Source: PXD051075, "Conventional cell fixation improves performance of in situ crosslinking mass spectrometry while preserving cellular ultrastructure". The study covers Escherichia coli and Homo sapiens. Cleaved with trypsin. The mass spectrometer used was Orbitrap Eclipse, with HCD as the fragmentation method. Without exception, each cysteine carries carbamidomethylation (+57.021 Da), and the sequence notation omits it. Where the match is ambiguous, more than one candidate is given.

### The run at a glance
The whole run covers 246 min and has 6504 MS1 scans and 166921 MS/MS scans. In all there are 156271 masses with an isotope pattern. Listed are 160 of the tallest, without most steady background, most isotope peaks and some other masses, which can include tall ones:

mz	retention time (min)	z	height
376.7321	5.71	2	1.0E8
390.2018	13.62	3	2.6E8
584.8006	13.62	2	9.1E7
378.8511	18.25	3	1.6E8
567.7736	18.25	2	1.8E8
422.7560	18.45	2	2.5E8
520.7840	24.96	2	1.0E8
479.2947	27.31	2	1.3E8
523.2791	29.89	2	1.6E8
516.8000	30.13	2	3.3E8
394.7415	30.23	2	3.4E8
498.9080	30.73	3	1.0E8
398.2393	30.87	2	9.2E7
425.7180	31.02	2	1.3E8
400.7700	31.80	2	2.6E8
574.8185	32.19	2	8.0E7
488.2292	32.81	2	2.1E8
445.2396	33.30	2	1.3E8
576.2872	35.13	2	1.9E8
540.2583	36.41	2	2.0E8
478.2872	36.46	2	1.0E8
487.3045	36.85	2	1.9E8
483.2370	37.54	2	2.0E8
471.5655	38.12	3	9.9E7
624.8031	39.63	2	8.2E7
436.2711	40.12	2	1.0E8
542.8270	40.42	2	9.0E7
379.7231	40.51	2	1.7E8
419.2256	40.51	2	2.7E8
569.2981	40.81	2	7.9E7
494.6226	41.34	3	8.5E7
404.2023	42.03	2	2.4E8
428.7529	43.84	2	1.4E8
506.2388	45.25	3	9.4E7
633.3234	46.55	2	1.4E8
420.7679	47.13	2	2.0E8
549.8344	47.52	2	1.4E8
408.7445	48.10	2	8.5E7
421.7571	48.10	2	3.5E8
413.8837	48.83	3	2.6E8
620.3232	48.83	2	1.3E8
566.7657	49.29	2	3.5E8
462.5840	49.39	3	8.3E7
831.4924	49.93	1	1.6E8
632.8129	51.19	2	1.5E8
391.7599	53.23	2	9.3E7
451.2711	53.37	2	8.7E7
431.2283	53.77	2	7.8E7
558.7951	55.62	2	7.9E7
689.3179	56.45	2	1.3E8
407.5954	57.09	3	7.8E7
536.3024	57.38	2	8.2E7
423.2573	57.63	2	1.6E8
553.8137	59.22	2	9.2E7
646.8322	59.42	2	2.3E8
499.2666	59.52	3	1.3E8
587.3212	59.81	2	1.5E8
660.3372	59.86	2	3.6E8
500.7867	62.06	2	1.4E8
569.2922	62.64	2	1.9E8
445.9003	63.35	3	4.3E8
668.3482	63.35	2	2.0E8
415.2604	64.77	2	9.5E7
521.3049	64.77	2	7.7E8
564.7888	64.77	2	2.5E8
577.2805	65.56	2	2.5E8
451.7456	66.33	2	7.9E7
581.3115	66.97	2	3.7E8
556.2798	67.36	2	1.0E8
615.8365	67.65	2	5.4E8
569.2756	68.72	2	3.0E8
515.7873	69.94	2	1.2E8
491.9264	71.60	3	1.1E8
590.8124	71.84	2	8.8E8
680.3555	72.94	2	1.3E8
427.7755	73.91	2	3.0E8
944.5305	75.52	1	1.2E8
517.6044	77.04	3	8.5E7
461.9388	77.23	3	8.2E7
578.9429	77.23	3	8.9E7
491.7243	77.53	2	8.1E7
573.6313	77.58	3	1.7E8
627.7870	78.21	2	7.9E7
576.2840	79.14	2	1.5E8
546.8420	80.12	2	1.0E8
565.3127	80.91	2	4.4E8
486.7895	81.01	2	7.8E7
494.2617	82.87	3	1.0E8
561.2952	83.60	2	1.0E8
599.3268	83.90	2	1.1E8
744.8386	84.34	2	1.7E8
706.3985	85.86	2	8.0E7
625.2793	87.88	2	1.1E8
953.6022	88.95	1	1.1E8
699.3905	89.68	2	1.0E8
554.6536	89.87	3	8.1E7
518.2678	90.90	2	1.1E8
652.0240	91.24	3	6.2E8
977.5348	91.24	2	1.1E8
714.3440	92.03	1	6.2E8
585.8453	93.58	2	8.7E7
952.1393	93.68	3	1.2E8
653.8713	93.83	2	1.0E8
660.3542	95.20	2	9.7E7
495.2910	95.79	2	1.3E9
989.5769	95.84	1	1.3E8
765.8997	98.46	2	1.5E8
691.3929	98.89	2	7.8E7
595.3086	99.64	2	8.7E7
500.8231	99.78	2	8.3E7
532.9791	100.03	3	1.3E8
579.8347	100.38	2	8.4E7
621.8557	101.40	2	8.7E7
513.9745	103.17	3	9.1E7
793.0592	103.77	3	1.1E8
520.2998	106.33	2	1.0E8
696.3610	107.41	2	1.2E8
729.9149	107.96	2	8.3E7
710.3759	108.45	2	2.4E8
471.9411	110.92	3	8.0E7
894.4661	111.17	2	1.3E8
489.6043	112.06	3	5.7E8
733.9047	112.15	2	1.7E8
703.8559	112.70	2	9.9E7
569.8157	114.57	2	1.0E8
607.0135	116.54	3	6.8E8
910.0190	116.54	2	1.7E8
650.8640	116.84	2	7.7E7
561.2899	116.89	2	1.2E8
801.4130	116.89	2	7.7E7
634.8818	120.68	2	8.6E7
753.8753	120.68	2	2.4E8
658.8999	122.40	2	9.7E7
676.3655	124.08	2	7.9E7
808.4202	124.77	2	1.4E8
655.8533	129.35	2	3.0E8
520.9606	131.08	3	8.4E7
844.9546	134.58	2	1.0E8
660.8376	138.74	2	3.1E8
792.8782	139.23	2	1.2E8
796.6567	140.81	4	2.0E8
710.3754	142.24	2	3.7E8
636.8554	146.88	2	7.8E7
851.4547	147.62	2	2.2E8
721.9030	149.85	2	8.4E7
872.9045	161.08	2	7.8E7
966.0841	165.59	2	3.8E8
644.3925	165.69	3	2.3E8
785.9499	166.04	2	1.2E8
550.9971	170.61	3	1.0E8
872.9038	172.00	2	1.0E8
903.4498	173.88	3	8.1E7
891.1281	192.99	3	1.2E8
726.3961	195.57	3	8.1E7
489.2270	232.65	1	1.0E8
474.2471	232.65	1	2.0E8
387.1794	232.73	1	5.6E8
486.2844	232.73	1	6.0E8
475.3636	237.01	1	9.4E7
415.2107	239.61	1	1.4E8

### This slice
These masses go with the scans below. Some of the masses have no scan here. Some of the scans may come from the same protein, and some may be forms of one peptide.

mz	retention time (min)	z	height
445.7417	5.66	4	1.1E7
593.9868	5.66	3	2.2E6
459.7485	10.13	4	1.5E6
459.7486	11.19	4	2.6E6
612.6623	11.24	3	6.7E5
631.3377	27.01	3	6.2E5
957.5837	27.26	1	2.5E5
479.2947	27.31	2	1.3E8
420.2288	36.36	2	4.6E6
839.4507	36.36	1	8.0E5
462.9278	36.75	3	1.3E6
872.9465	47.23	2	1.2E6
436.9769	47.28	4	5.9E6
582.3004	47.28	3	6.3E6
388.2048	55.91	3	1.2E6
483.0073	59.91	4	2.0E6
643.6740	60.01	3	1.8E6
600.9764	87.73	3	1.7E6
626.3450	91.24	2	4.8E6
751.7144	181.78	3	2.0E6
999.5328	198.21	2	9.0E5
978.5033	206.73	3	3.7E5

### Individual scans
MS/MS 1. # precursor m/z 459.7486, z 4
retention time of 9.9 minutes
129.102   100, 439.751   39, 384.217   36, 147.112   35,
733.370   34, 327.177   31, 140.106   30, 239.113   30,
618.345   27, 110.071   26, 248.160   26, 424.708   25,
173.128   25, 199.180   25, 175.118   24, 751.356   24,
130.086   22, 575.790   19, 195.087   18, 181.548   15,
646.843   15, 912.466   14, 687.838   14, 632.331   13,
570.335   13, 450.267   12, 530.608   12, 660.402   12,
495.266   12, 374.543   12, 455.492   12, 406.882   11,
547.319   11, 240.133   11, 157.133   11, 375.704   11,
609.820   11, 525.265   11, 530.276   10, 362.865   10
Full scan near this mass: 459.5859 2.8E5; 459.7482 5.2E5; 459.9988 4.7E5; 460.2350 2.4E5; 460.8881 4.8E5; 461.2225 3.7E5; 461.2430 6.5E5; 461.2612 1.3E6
Fragment assignments: 147.11: y1 +K | 248.16: y2 +T | 618.35: y5 +GK(prop)E | 733.37: y6 +D | 362.87: y9+++ +KPQ | 327.18: b5++ | 375.70: b6++ +P | 439.75: b7++ +K | 609.82: b10++ +PQD | 406.88: b10+++ | 530.28: b13+++ +GK(prop)E | 129.10: y1-H2O | 130.09: y1-NH3 | 455.49: parent-NH3++++ | 530.61: b13+++ isotope
Rank 1: RRPENPKPQDGK(prop)ETK, probability 85%

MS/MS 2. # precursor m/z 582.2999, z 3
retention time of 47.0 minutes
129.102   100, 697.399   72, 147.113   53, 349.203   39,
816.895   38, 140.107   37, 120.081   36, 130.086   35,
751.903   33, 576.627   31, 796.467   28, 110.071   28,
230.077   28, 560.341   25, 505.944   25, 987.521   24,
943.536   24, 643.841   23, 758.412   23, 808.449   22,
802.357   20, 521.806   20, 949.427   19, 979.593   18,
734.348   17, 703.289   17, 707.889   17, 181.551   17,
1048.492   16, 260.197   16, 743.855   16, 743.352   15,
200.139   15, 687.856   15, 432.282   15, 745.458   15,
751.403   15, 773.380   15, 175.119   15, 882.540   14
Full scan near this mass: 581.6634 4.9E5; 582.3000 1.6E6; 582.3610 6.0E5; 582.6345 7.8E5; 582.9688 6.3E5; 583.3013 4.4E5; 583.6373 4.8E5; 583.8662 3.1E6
Fragment assignments: 147.11: y1 +K | 260.20: y2 +I | 432.28: y4 +TA | 560.34: y5 +Q | 697.40: y6 +H | 349.20: y6++ | 796.47: y7 +V | 943.54: y8 +F | 521.81: y9++ +V | 643.84: y11++ +ED | 707.89: y12++ +K | 758.41: y13++ +T | 505.94: y13+++ | 230.08: b2 +ND | 703.29: b6 | 802.36: b7 +V | 949.43: b8 +F | 1048.49: b9 +V | 743.35: b13++ | 129.10: y1-H2O | 130.09: y1-NH3 | 734.35: b13-H2O++ | 576.63: parent-NH3+++ | 110.07: imm(H) | 120.08: imm(F) | 743.86: b13++ isotope
Rank 1: NDTKEDVFVHQTAIK, probability 99%

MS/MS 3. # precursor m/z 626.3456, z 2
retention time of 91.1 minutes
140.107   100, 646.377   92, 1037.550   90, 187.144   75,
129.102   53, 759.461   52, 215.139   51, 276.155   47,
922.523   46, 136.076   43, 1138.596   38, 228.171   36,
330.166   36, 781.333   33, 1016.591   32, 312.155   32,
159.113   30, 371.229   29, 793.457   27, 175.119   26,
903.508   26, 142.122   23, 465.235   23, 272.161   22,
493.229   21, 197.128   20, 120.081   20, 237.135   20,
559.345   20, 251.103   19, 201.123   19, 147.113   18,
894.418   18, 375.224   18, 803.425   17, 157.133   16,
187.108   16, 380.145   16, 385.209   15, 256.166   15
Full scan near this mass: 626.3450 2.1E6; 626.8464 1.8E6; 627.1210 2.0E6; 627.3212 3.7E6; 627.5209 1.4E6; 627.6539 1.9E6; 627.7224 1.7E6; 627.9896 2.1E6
Fragment assignments: 276.16: y2 +KE | 375.22: y3 +V | 559.35: y4 +K(prop) | 646.38: y5 +S | 759.46: y6 +I | 922.52: y7 +Y | 1037.55: y8 +D | 1138.60: y9 +T | 215.14: b2 +LT | 330.17: b3 +D | 493.23: b4 +Y | 371.23: y6-H2O++ | 197.13: b2-H2O | 312.16: b3-H2O | 187.14: a2 | 465.24: a4 | 201.12: int(IS) | 228.17: int(VK) | 272.16: int(SK(prop)) | 380.15: int(TDY) | 136.08: imm(Y)
Rank 1: LTDYISK(prop)VKE, probability 90%

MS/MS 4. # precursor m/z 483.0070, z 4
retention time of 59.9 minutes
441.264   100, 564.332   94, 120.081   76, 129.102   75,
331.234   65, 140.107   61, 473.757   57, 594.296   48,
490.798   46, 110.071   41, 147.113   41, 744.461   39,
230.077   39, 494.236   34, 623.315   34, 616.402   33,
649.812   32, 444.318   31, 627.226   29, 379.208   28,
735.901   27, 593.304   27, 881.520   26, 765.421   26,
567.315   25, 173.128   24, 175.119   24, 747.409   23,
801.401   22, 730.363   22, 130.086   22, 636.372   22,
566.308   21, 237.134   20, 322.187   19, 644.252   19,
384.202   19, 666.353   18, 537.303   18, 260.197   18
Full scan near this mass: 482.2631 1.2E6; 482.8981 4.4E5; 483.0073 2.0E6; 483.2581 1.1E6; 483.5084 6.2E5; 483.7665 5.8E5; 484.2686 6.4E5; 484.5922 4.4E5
Compared with scan 2, the neutral mass is about 184.12 Da heavier. The peaks in common include scan 2's b2 and y1. Shifted by that mass, divided by the ion's charge: scan 2's y2 to 444.32 (y3 here), y4 to 616.40 (y5 here), y5 to 744.46 (y6 here), y6 to 881.52 (y7 here), y6++ to 441.26 (y7++ here).
Fragment assignments: 147.11: y1 +K | 331.23: y2 +K(prop) | 444.32: y3 +I | 616.40: y5 +TA | 744.46: y6 +Q | 881.52: y7 +H | 441.26: y7++ | 490.80: y8++ +V | 564.33: y9++ +F | 735.90: y12++ +EDV | 567.32: y14+++ +TK | 230.08: b2 +ND | 129.10: y1-H2O | 130.09: y1-NH3 | 237.13: int(VH) | 384.20: int(FVH) | 110.07: imm(H) | 120.08: imm(F)
Rank 1: NDTKEDVFVHQTAIK(prop)K, probability 90%

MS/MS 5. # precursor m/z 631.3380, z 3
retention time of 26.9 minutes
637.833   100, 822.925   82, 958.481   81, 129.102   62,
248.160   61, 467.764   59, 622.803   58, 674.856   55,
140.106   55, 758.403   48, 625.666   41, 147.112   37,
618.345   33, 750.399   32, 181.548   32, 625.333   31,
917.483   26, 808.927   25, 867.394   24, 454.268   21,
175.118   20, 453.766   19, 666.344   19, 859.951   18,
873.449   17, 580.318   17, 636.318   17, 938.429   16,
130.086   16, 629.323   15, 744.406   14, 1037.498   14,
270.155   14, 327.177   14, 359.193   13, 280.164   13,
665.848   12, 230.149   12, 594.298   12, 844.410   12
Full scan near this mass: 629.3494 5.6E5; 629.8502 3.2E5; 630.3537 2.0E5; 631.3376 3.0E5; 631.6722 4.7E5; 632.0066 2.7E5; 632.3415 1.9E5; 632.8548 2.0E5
Against scan 1, the neutral mass is about 56.03 Da heavier. Recurring here: scan 1's b5++, y1, y2 and y5. Shifted by that mass, divided by the ion's charge: that scan's b7++ to 467.76, b10++ to 637.83.
Fragment assignments: 147.11: y1 +K | 248.16: y2 +T | 618.35: y5 +GK(prop)E | 958.48: y8 +PQD | 270.16: b4++ | 327.18: b5++ +N | 750.40: b6 +P | 467.76: b7++ +K(prop) | 580.32: b9++ +PQ | 637.83: b10++ +D | 666.34: b11++ +G | 758.40: b12++ +K(prop) | 822.93: b13++ +E | 873.45: b14++ +T | 129.10: y1-H2O | 130.09: y1-NH3 | 230.15: y2-H2O | 359.19: y3-H2O | 844.41: y7-NH3 | 636.32: b5-NH3 | 629.32: b10-NH3++ | 625.33: parent-H2O+++ | 625.67: parent-NH3+++
Rank 1: RRPENPK(prop)PQDGK(prop)ETK, probability 90%

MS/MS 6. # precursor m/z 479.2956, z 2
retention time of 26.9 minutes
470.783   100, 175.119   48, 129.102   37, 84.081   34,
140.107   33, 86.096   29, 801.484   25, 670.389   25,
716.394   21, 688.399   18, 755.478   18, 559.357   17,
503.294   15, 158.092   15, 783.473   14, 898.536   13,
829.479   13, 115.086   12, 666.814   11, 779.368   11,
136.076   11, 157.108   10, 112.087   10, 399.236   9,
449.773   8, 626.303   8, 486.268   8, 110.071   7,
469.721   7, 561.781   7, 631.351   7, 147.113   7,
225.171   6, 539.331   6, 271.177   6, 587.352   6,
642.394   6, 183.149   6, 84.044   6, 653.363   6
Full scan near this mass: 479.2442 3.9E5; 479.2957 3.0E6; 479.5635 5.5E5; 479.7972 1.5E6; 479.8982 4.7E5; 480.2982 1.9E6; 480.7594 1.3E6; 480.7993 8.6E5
Fragment assignments: 175.12: y1 +R | 559.36: y5 | 688.40: y6 +E | 399.24: b3 +LRE | 486.27: b4 +S | 670.39: b6 +LA | 783.47: b7 +L | 157.11: y1-H2O | 158.09: y1-NH3 | 271.18: y2-NH3 | 653.36: b6-NH3 | 642.39: a6 | 755.48: a7 | 470.78: parent-NH3++ | 84.04: imm(E-H2O) | 86.10: imm(L/I) | 112.09: imm(R-NH3)
Rank 1: LRESLALR, probability 90%; RLESLALR, probability 5%

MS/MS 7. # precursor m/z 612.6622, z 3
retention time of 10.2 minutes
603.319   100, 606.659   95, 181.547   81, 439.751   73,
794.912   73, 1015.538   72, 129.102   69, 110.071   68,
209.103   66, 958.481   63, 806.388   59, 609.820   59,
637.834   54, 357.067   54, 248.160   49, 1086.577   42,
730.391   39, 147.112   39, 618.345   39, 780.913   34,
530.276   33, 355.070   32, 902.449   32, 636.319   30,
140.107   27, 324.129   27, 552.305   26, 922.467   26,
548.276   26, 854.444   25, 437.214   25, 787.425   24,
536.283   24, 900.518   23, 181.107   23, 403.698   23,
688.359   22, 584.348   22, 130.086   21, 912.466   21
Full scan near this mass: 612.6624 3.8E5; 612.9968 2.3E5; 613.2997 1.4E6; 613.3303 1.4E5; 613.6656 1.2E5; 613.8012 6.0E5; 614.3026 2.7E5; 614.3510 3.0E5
Same neutral mass as scan 1, at another charge and at about the same time. The peaks in common include scan 1's b7++, b10++, y1, y2 and y5.
Fragment assignments: 147.11: y1 +K | 248.16: y2 +T | 618.35: y5 +GK(prop)E | 958.48: y8 +PQD | 1086.58: y9 +K | 439.75: b7++ | 552.31: b9++ +PQ | 609.82: b10++ +D | 730.39: b12++ +GK(prop) | 794.91: b13++ +E | 129.10: y1-H2O | 130.09: y1-NH3 | 636.32: b5-NH3 | 606.66: parent-H2O+++
Rank 1: RRPENPKPQDGK(prop)ETK, probability 90%

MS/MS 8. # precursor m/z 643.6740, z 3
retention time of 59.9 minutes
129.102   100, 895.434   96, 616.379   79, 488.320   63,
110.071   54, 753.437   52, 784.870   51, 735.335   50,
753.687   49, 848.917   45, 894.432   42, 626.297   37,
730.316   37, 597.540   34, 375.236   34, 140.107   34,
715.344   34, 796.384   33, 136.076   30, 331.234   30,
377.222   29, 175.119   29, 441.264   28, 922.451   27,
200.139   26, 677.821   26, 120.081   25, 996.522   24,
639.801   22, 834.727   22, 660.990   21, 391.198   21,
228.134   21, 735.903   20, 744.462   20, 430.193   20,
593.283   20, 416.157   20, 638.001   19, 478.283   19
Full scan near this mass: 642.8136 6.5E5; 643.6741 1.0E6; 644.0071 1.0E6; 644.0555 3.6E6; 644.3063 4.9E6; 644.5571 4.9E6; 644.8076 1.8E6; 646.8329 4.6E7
Fragment assignments: 331.23: y2 +K(prop)K | 744.46: y6 | 441.26: y7++ +H | 735.90: y12++ | 593.28: b10++ | 129.10: y1-H2O | 638.00: parent-NH3+++ | 110.07: imm(H) | 120.08: imm(F)
Rank 1: NDTKEDVFVHQTAIK(prop)K, probability 35%; NDTKEDVFVHQTAIKK(prop), probability 5%

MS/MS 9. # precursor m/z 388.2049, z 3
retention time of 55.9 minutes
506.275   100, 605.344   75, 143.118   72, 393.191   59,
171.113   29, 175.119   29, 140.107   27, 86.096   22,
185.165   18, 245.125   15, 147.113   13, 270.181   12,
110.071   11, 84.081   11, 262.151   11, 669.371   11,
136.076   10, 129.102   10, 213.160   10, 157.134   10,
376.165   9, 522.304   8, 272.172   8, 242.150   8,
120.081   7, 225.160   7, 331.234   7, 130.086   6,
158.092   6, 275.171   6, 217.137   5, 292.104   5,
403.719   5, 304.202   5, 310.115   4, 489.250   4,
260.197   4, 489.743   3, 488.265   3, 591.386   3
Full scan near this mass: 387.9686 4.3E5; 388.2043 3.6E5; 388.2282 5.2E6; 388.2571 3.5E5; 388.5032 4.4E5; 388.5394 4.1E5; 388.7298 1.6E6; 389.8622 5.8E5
Fragment assignments: 175.12: y1 +R | 522.30: y3 +YK(prop) | 669.37: y4 +F | 403.72: y5++ +H | 489.74: y7++ +GD | 242.15: b3 +AIG | 158.09: y1-NH3 | 157.13: a2 | 86.10: imm(L/I) | 110.07: imm(H) | 120.08: imm(F) | 136.08: imm(Y)
Rank 1: AIGDHFYK(prop)R, probability 75%

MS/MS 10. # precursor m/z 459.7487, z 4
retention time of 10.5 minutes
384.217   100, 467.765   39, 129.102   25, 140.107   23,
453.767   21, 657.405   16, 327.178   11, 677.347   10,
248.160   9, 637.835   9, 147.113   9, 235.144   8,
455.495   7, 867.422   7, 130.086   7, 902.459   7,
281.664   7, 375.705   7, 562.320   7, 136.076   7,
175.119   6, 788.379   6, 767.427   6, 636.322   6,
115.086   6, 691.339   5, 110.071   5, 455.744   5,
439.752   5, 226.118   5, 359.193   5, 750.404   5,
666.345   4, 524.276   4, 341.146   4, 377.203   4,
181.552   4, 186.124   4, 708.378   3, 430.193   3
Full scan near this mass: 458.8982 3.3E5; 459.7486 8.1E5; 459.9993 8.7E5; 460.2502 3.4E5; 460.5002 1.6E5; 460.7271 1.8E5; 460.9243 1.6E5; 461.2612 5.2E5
Same precursor as scan 1. A modification may sit on another residue here, which would move the fragments between the two sites. Recurring here: that scan's b5++, b6++, y1 and y2.
Fragment assignments: 147.11: y1 +K | 248.16: y2 +T | 377.20: y3 +E | 562.32: y5 +GK | 281.66: y5++ | 677.35: y6 +D | 902.46: y8 +PQ | 327.18: b5++ | 750.40: b6 +P | 375.71: b6++ | 467.77: b7++ +K(prop) | 637.84: b10++ +PQD | 666.35: b11++ +G | 129.10: y1-H2O | 130.09: y1-NH3 | 359.19: y3-H2O | 788.38: y7-NH3 | 636.32: b5-NH3 | 455.50: parent-NH3++++ | 341.15: int(PEN) | 430.19: int(DGKE) | 455.74: parent-NH3++++ isotope
Rank 1: RRPENPK(prop)PQDGKETK, probability 90%

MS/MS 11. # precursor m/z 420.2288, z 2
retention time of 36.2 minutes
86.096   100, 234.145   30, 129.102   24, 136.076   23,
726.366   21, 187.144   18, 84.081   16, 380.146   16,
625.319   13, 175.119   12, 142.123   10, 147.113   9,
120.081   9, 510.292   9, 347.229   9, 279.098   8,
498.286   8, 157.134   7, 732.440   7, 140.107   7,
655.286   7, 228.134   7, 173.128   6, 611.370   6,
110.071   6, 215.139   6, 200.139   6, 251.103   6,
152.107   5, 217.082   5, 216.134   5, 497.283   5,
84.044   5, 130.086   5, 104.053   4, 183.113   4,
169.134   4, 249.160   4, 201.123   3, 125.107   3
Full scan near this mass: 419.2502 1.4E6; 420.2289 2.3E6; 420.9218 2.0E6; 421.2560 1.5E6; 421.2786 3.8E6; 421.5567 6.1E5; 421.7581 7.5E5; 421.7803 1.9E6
Compared with scan 3, this peptide measures about 412.23 Da lighter. Recurring here: scan 3's b2. Moved by the same mass: scan 3's y4 to 147.11 (y1 here), y5 to 234.15 (y2 here), y6 to 347.23 (y3 here), y7 to 510.29 (y4 here), y8 to 625.32 (y5 here).
Fragment assignments: 147.11: y1 +K | 234.15: y2 +S | 347.23: y3 +I | 510.29: y4 +Y | 625.32: y5 +D | 726.37: y6 +T | 215.14: b2 +LT | 129.10: y1-H2O | 130.09: y1-NH3 | 216.13: y2-H2O | 187.14: a2 | 173.13: int(IS-CO) | 183.11: int(IS-H2O) | 201.12: int(IS) | 217.08: int(TD) | 251.10: int(DY-CO) | 279.10: int(DY) | 380.15: int(TDY) | 84.08: imm(K-NH3) | 86.10: imm(L/I) | 136.08: imm(Y)
Rank 1: LTDYISK, probability 99%

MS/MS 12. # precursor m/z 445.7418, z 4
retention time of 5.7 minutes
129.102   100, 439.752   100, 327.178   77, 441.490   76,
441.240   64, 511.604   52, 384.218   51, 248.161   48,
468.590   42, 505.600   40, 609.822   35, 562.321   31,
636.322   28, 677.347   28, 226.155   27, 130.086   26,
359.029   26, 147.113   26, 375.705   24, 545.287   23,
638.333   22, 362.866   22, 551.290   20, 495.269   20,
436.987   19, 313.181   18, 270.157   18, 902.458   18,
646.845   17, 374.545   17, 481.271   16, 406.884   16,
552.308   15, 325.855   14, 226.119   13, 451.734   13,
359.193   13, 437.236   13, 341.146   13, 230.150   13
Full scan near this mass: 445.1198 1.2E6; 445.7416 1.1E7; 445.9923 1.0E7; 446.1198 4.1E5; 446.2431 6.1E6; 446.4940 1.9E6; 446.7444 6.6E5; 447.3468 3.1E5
Compared with scan 7, this peptide measures about 56.03 Da lighter. Recurring here: that scan's b7++, b9++, b10++, y1 and y2. Shifted by that mass: that scan's y5 to 562.32, y8 to 902.46.
Fragment assignments: 147.11: y1 +K | 248.16: y2 +T | 562.32: y5 +GKE | 677.35: y6 +D | 902.46: y8 +PQ | 451.73: y8++ | 270.16: b4++ | 327.18: b5++ +N | 375.71: b6++ +P | 439.75: b7++ +K | 325.86: b8+++ +P | 552.31: b9++ +Q | 609.82: b10++ +D | 406.88: b10+++ | 638.33: b11++ +G | 468.59: b12+++ +K | 511.60: b13+++ +E | 545.29: b14+++ +T | 129.10: y1-H2O | 130.09: y1-NH3 | 230.15: y2-H2O | 359.19: y3-H2O | 636.32: b5-NH3 | 441.24: parent-H2O++++ | 441.49: parent-NH3++++ | 226.12: int(PQ) | 226.16: int(PK) | 341.15: int(PEN)
Rank 1: RRPENPKPQDGKETK, probability 99%

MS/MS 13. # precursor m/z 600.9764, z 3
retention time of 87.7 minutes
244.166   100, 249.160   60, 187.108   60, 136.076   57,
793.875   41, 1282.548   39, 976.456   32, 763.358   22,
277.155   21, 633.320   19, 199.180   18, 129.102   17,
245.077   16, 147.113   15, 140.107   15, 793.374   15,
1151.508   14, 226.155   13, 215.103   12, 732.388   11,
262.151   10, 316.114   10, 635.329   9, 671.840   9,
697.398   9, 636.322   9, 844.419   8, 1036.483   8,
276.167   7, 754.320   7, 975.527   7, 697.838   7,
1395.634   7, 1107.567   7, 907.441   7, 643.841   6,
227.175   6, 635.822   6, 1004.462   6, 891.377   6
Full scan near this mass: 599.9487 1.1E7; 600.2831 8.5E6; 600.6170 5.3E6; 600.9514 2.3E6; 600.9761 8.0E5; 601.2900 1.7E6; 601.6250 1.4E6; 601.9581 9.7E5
Fragment assignments: 147.11: y1 +K | 697.40: y6 | 643.84: y11++ | 129.10: y1-H2O | 635.33: y11-NH3++
Rank 1: NDTK(prop)EDVFVHQTAIK, probability 40%

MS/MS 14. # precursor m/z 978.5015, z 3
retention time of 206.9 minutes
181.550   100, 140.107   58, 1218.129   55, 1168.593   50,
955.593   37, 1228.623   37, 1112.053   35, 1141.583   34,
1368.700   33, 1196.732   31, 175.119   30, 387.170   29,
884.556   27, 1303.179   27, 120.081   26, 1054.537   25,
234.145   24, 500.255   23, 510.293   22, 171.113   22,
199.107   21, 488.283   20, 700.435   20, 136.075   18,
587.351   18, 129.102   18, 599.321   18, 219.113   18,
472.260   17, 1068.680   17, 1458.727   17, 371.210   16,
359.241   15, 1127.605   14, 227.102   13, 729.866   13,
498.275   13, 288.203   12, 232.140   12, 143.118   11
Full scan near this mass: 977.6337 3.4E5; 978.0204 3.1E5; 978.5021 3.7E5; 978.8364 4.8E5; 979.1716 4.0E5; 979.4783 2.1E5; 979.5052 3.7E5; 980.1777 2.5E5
Fragment assignments: 234.15: y2 +SK | 510.29: y4 +YI | 498.28: y8++ | 199.11: b2 +TP | 387.17: b4 +MG | 500.26: b5 +I | 599.32: b6 +V | 129.10: y1-H2O | 171.11: a2 | 472.26: a5 | 136.08: imm(Y)
Rank 1: TPMGIVLDALEQQEEGINRLTDYISK, probability 90%

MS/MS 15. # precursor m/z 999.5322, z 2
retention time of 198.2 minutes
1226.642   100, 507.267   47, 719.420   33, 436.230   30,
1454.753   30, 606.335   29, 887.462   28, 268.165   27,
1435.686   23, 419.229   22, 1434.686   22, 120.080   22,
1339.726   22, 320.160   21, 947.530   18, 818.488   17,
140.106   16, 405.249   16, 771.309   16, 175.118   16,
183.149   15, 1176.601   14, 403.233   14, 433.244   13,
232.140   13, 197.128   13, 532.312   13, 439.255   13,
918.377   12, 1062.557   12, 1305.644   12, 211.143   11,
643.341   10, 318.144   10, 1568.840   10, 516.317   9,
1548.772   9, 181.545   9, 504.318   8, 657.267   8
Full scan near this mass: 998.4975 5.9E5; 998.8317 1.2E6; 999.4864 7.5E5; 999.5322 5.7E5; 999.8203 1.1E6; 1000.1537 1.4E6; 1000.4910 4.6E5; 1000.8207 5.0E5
Fragment assignments: 175.12: y1 +R | 643.34: y5 | 887.46: y7 +PF | 1226.64: y10 +PEL | 1339.73: y11 +L | 1454.75: y12 +D | 318.14: b3 +YGP | 268.17: int(GPL) | 439.26: int(PLLD) | 120.08: imm(F)
Rank 1: YGPLLDLPELPFPELER, probability 90%
Looks chimeric with: ITAFVPNDGCLNFIEENDEVLVAGFGR (3+), giving 232.14: y2 | 433.24: b4 | 436.23: y4 | 507.27: y5 | 532.31: b5 | 606.34: y6 | 719.42: y7 | 818.49: y8 | 947.53: y9 | 1062.56: y10 | 1176.60: y11 | 1305.64: y12 | 1434.69: y13

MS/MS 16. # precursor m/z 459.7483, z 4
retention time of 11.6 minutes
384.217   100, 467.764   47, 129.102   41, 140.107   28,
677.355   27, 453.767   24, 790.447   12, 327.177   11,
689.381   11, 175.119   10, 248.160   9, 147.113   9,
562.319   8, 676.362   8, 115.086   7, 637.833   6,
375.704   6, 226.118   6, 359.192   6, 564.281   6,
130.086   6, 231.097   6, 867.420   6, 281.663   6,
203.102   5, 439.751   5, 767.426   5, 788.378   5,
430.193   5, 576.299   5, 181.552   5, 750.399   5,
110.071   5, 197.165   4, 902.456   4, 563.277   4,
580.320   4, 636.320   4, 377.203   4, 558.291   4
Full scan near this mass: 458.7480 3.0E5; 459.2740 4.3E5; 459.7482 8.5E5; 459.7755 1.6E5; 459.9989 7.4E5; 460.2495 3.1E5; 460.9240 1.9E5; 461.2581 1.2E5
The same precursor as scan 1, but 2 min later. A modification may sit on another residue here, which would move the fragments between the two sites. Recurring here: that scan's b5++, b6++, y1 and y2.
Fragment assignments: 147.11: y1 +K | 248.16: y2 +T | 377.20: y3 +E | 562.32: y5 +GK | 281.66: y5++ | 902.46: y8 +PQD | 327.18: b5++ | 750.40: b6 +P | 375.70: b6++ | 467.76: b7++ +K(prop) | 580.32: b9++ +PQ | 637.83: b10++ +D | 129.10: y1-H2O | 130.09: y1-NH3 | 359.19: y3-H2O | 788.38: y7-NH3 | 636.32: b5-NH3 | 430.19: int(DGKE)
Rank 1: RRPENPK(prop)PQDGKETK, probability 90%

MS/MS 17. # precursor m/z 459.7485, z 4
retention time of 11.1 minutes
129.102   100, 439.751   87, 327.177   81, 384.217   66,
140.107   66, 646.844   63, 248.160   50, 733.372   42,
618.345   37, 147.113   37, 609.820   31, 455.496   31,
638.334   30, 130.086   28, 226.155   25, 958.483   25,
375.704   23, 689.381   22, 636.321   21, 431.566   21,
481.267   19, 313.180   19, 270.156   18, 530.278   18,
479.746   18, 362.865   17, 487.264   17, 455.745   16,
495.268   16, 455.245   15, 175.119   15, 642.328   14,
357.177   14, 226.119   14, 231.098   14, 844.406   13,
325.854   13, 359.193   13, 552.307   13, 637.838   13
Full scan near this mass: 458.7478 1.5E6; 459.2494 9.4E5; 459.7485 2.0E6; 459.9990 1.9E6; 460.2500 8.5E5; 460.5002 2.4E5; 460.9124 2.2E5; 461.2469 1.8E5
Same neutral mass as scan 7, at another charge. The peaks in common include scan 7's b7++, b9++, b10++, y1, y2, y5 and y8.
Fragment assignments: 147.11: y1 +K | 248.16: y2 +T | 618.35: y5 +GK(prop)E | 733.37: y6 +D | 958.48: y8 +PQ | 479.75: y8++ | 362.87: y9+++ +K | 270.16: b4++ | 327.18: b5++ +N | 375.70: b6++ +P | 439.75: b7++ +K | 325.85: b8+++ +P | 552.31: b9++ +Q | 609.82: b10++ +D | 638.33: b11++ +G | 487.26: b12+++ +K(prop) | 530.28: b13+++ +E | 129.10: y1-H2O | 130.09: y1-NH3 | 359.19: y3-H2O | 844.41: y7-NH3 | 636.32: b5-NH3 | 455.25: parent-H2O++++ | 455.50: parent-NH3++++ | 226.12: int(PQ) | 226.16: int(PK) | 231.10: int(ET) | 357.18: int(DGK(prop)) | 455.75: parent-NH3++++ isotope
Rank 1: RRPENPKPQDGK(prop)ETK, probability 85%

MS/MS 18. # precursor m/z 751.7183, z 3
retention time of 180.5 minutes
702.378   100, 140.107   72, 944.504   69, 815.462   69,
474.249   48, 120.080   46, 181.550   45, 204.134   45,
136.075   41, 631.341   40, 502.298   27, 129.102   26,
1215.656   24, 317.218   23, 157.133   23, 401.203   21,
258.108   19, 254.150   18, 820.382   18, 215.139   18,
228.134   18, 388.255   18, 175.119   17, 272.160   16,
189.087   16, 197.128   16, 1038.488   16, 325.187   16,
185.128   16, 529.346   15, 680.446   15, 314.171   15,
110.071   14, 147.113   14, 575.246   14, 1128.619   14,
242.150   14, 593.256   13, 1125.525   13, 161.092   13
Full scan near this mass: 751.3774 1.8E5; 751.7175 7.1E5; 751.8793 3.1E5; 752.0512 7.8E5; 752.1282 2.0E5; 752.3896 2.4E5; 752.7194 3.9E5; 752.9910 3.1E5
Fragment assignments: 147.11: y1 +K | 204.13: y2 +G | 317.22: y3 +L | 388.26: y4 +A | 502.30: y5 +N | 631.34: y6 +E | 702.38: y7 +A | 815.46: y8 +I | 944.50: y9 +E | 1128.62: y10 +K(prop) | 1215.66: y11 +S | 189.09: b2 +ST | 593.26: b6 | 820.38: b8 +VQ | 1038.49: b10 +FA | 1125.53: b11 +S | 129.10: y1-H2O | 575.25: b6-H2O | 161.09: a2 | 157.13: int(IA-CO) | 185.13: int(IA) | 228.13: int(VQ) | 242.15: int(ALG) | 254.15: int(SK(prop)-H2O) | 258.11: int(GEA) | 272.16: int(SK(prop)) | 314.17: int(K(prop)E) | 401.20: int(SK(prop)E) | 120.08: imm(F)
Rank 1: STGEAFVQFASK(prop)EIAENALGK, probability 90%

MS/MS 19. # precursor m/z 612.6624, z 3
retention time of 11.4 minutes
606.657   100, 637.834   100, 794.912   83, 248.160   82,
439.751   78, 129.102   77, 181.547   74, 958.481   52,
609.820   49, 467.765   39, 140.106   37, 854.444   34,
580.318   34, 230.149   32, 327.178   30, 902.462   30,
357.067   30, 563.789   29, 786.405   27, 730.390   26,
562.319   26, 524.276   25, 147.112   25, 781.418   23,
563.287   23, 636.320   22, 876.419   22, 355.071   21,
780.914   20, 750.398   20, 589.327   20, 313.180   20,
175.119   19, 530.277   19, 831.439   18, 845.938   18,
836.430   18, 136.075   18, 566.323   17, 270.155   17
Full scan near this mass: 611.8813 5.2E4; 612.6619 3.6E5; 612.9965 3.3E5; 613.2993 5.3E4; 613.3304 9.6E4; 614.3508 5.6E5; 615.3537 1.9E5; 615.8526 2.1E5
Same neutral mass as scan 1, at another charge, but 2 min later. A modification may sit on another residue here, which would move the fragments between the two sites. The peaks in common include scan 1's b5++, y1 and y2.
Fragment assignments: 147.11: y1 +K | 248.16: y2 +T | 562.32: y5 +GKE | 902.46: y8 +PQD | 270.16: b4++ | 327.18: b5++ +N | 750.40: b6 +P | 467.77: b7++ +K(prop) | 580.32: b9++ +PQ | 637.83: b10++ +D | 730.39: b12++ +GK | 794.91: b13++ +E | 129.10: y1-H2O | 230.15: y2-H2O | 831.44: y14-H2O++ | 636.32: b5-NH3 | 786.41: b13-NH3++ | 836.43: b14-H2O++ | 606.66: parent-H2O+++
Rank 1: RRPENPK(prop)PQDGKETK, probability 85%

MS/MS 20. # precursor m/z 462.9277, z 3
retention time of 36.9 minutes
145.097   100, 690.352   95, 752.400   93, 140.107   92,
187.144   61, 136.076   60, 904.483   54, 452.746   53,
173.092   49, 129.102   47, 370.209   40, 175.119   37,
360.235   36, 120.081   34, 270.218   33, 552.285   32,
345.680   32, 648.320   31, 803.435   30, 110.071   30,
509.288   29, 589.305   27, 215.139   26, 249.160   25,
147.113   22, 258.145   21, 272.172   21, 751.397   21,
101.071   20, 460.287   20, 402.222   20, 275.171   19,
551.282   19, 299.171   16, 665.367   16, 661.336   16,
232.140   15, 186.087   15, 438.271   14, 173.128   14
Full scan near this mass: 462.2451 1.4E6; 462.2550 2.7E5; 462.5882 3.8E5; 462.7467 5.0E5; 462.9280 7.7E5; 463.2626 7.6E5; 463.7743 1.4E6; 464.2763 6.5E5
Fragment assignments: 175.12: y1 +R | 690.35: y6 | 345.68: y6++ | 803.44: y7 +I | 402.22: y7++ | 509.29: y9++ +TL | 370.21: b3 +QIQ | 101.07: a1 | 299.17: int(IQG)
Rank 1: QIQTLIQGTQTR, probability 90%

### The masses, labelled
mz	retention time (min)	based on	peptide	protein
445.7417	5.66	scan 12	RRPENPKPQDGKETK	YBX1
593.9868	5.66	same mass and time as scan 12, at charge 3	RRPENPKPQDGKETK	YBX1
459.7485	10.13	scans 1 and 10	RRPENPK(prop)PQDGKETK	YBX1
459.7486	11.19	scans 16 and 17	RRPENPK(prop)PQDGKETK	YBX1
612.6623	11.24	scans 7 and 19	RRPENPKPQDGK(prop)ETK	YBX1
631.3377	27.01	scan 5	RRPENPK(prop)PQDGK(prop)ETK	YBX1
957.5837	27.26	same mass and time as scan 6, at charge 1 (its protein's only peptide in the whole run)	LRESLALR	crfC (rests on one peptide)
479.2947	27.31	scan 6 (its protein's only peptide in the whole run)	LRESLALR	crfC (rests on one peptide)
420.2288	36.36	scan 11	LTDYISK	ARL6IP5
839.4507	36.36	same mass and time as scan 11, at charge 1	LTDYISK	ARL6IP5
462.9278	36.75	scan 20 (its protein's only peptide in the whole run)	QIQTLIQGTQTR	SMC1B (rests on one peptide)
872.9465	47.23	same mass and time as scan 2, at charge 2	NDTKEDVFVHQTAIK	YBX1 (or a close relative)
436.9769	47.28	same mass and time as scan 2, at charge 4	NDTKEDVFVHQTAIK	YBX1 (or a close relative)
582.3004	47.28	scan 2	NDTKEDVFVHQTAIK	YBX1 (or a close relative)
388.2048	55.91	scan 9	AIGDHFYK(prop)R (uncertain)	PPM1G, if the peptide is right
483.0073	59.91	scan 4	NDTKEDVFVHQTAIK(prop)K	YBX1 (or a close relative)
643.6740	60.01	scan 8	NDTKEDVFVHQTAIK(prop)K (only a guess)	YBX1 (or a close relative), if the peptide is right
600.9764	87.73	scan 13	NDTK(prop)EDVFVHQTAIK (only a guess)	YBX1 (or a close relative), if the peptide is right
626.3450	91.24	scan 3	LTDYISK(prop)VKE	ARL6IP5
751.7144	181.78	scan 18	STGEAFVQFASK(prop)EIAENALGK	HNRNPH3
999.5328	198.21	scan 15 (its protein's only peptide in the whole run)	YGPLLDLPELPFPELER	RSF1 (rests on one peptide)
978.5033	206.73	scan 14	TPMGIVLDALEQQEEGINRLTDYISK	ARL6IP5

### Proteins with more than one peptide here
- Scans 1, 2, 4, 5, 7, 10, 12, 16, 17 and 19: 3 peptides of Y-box-binding protein 1 (YBX1, P67809). These scans cover residues 78-93 and 290-304 of its 324 residues. 2 of the peptides could also come from a close relative. Scans 8 and 13 may belong here too.
- Scans 3, 11 and 14: 3 peptides of PRA1 family protein 3 (ARL6IP5, O75915). These scans cover residues 160-188 of its 188 residues.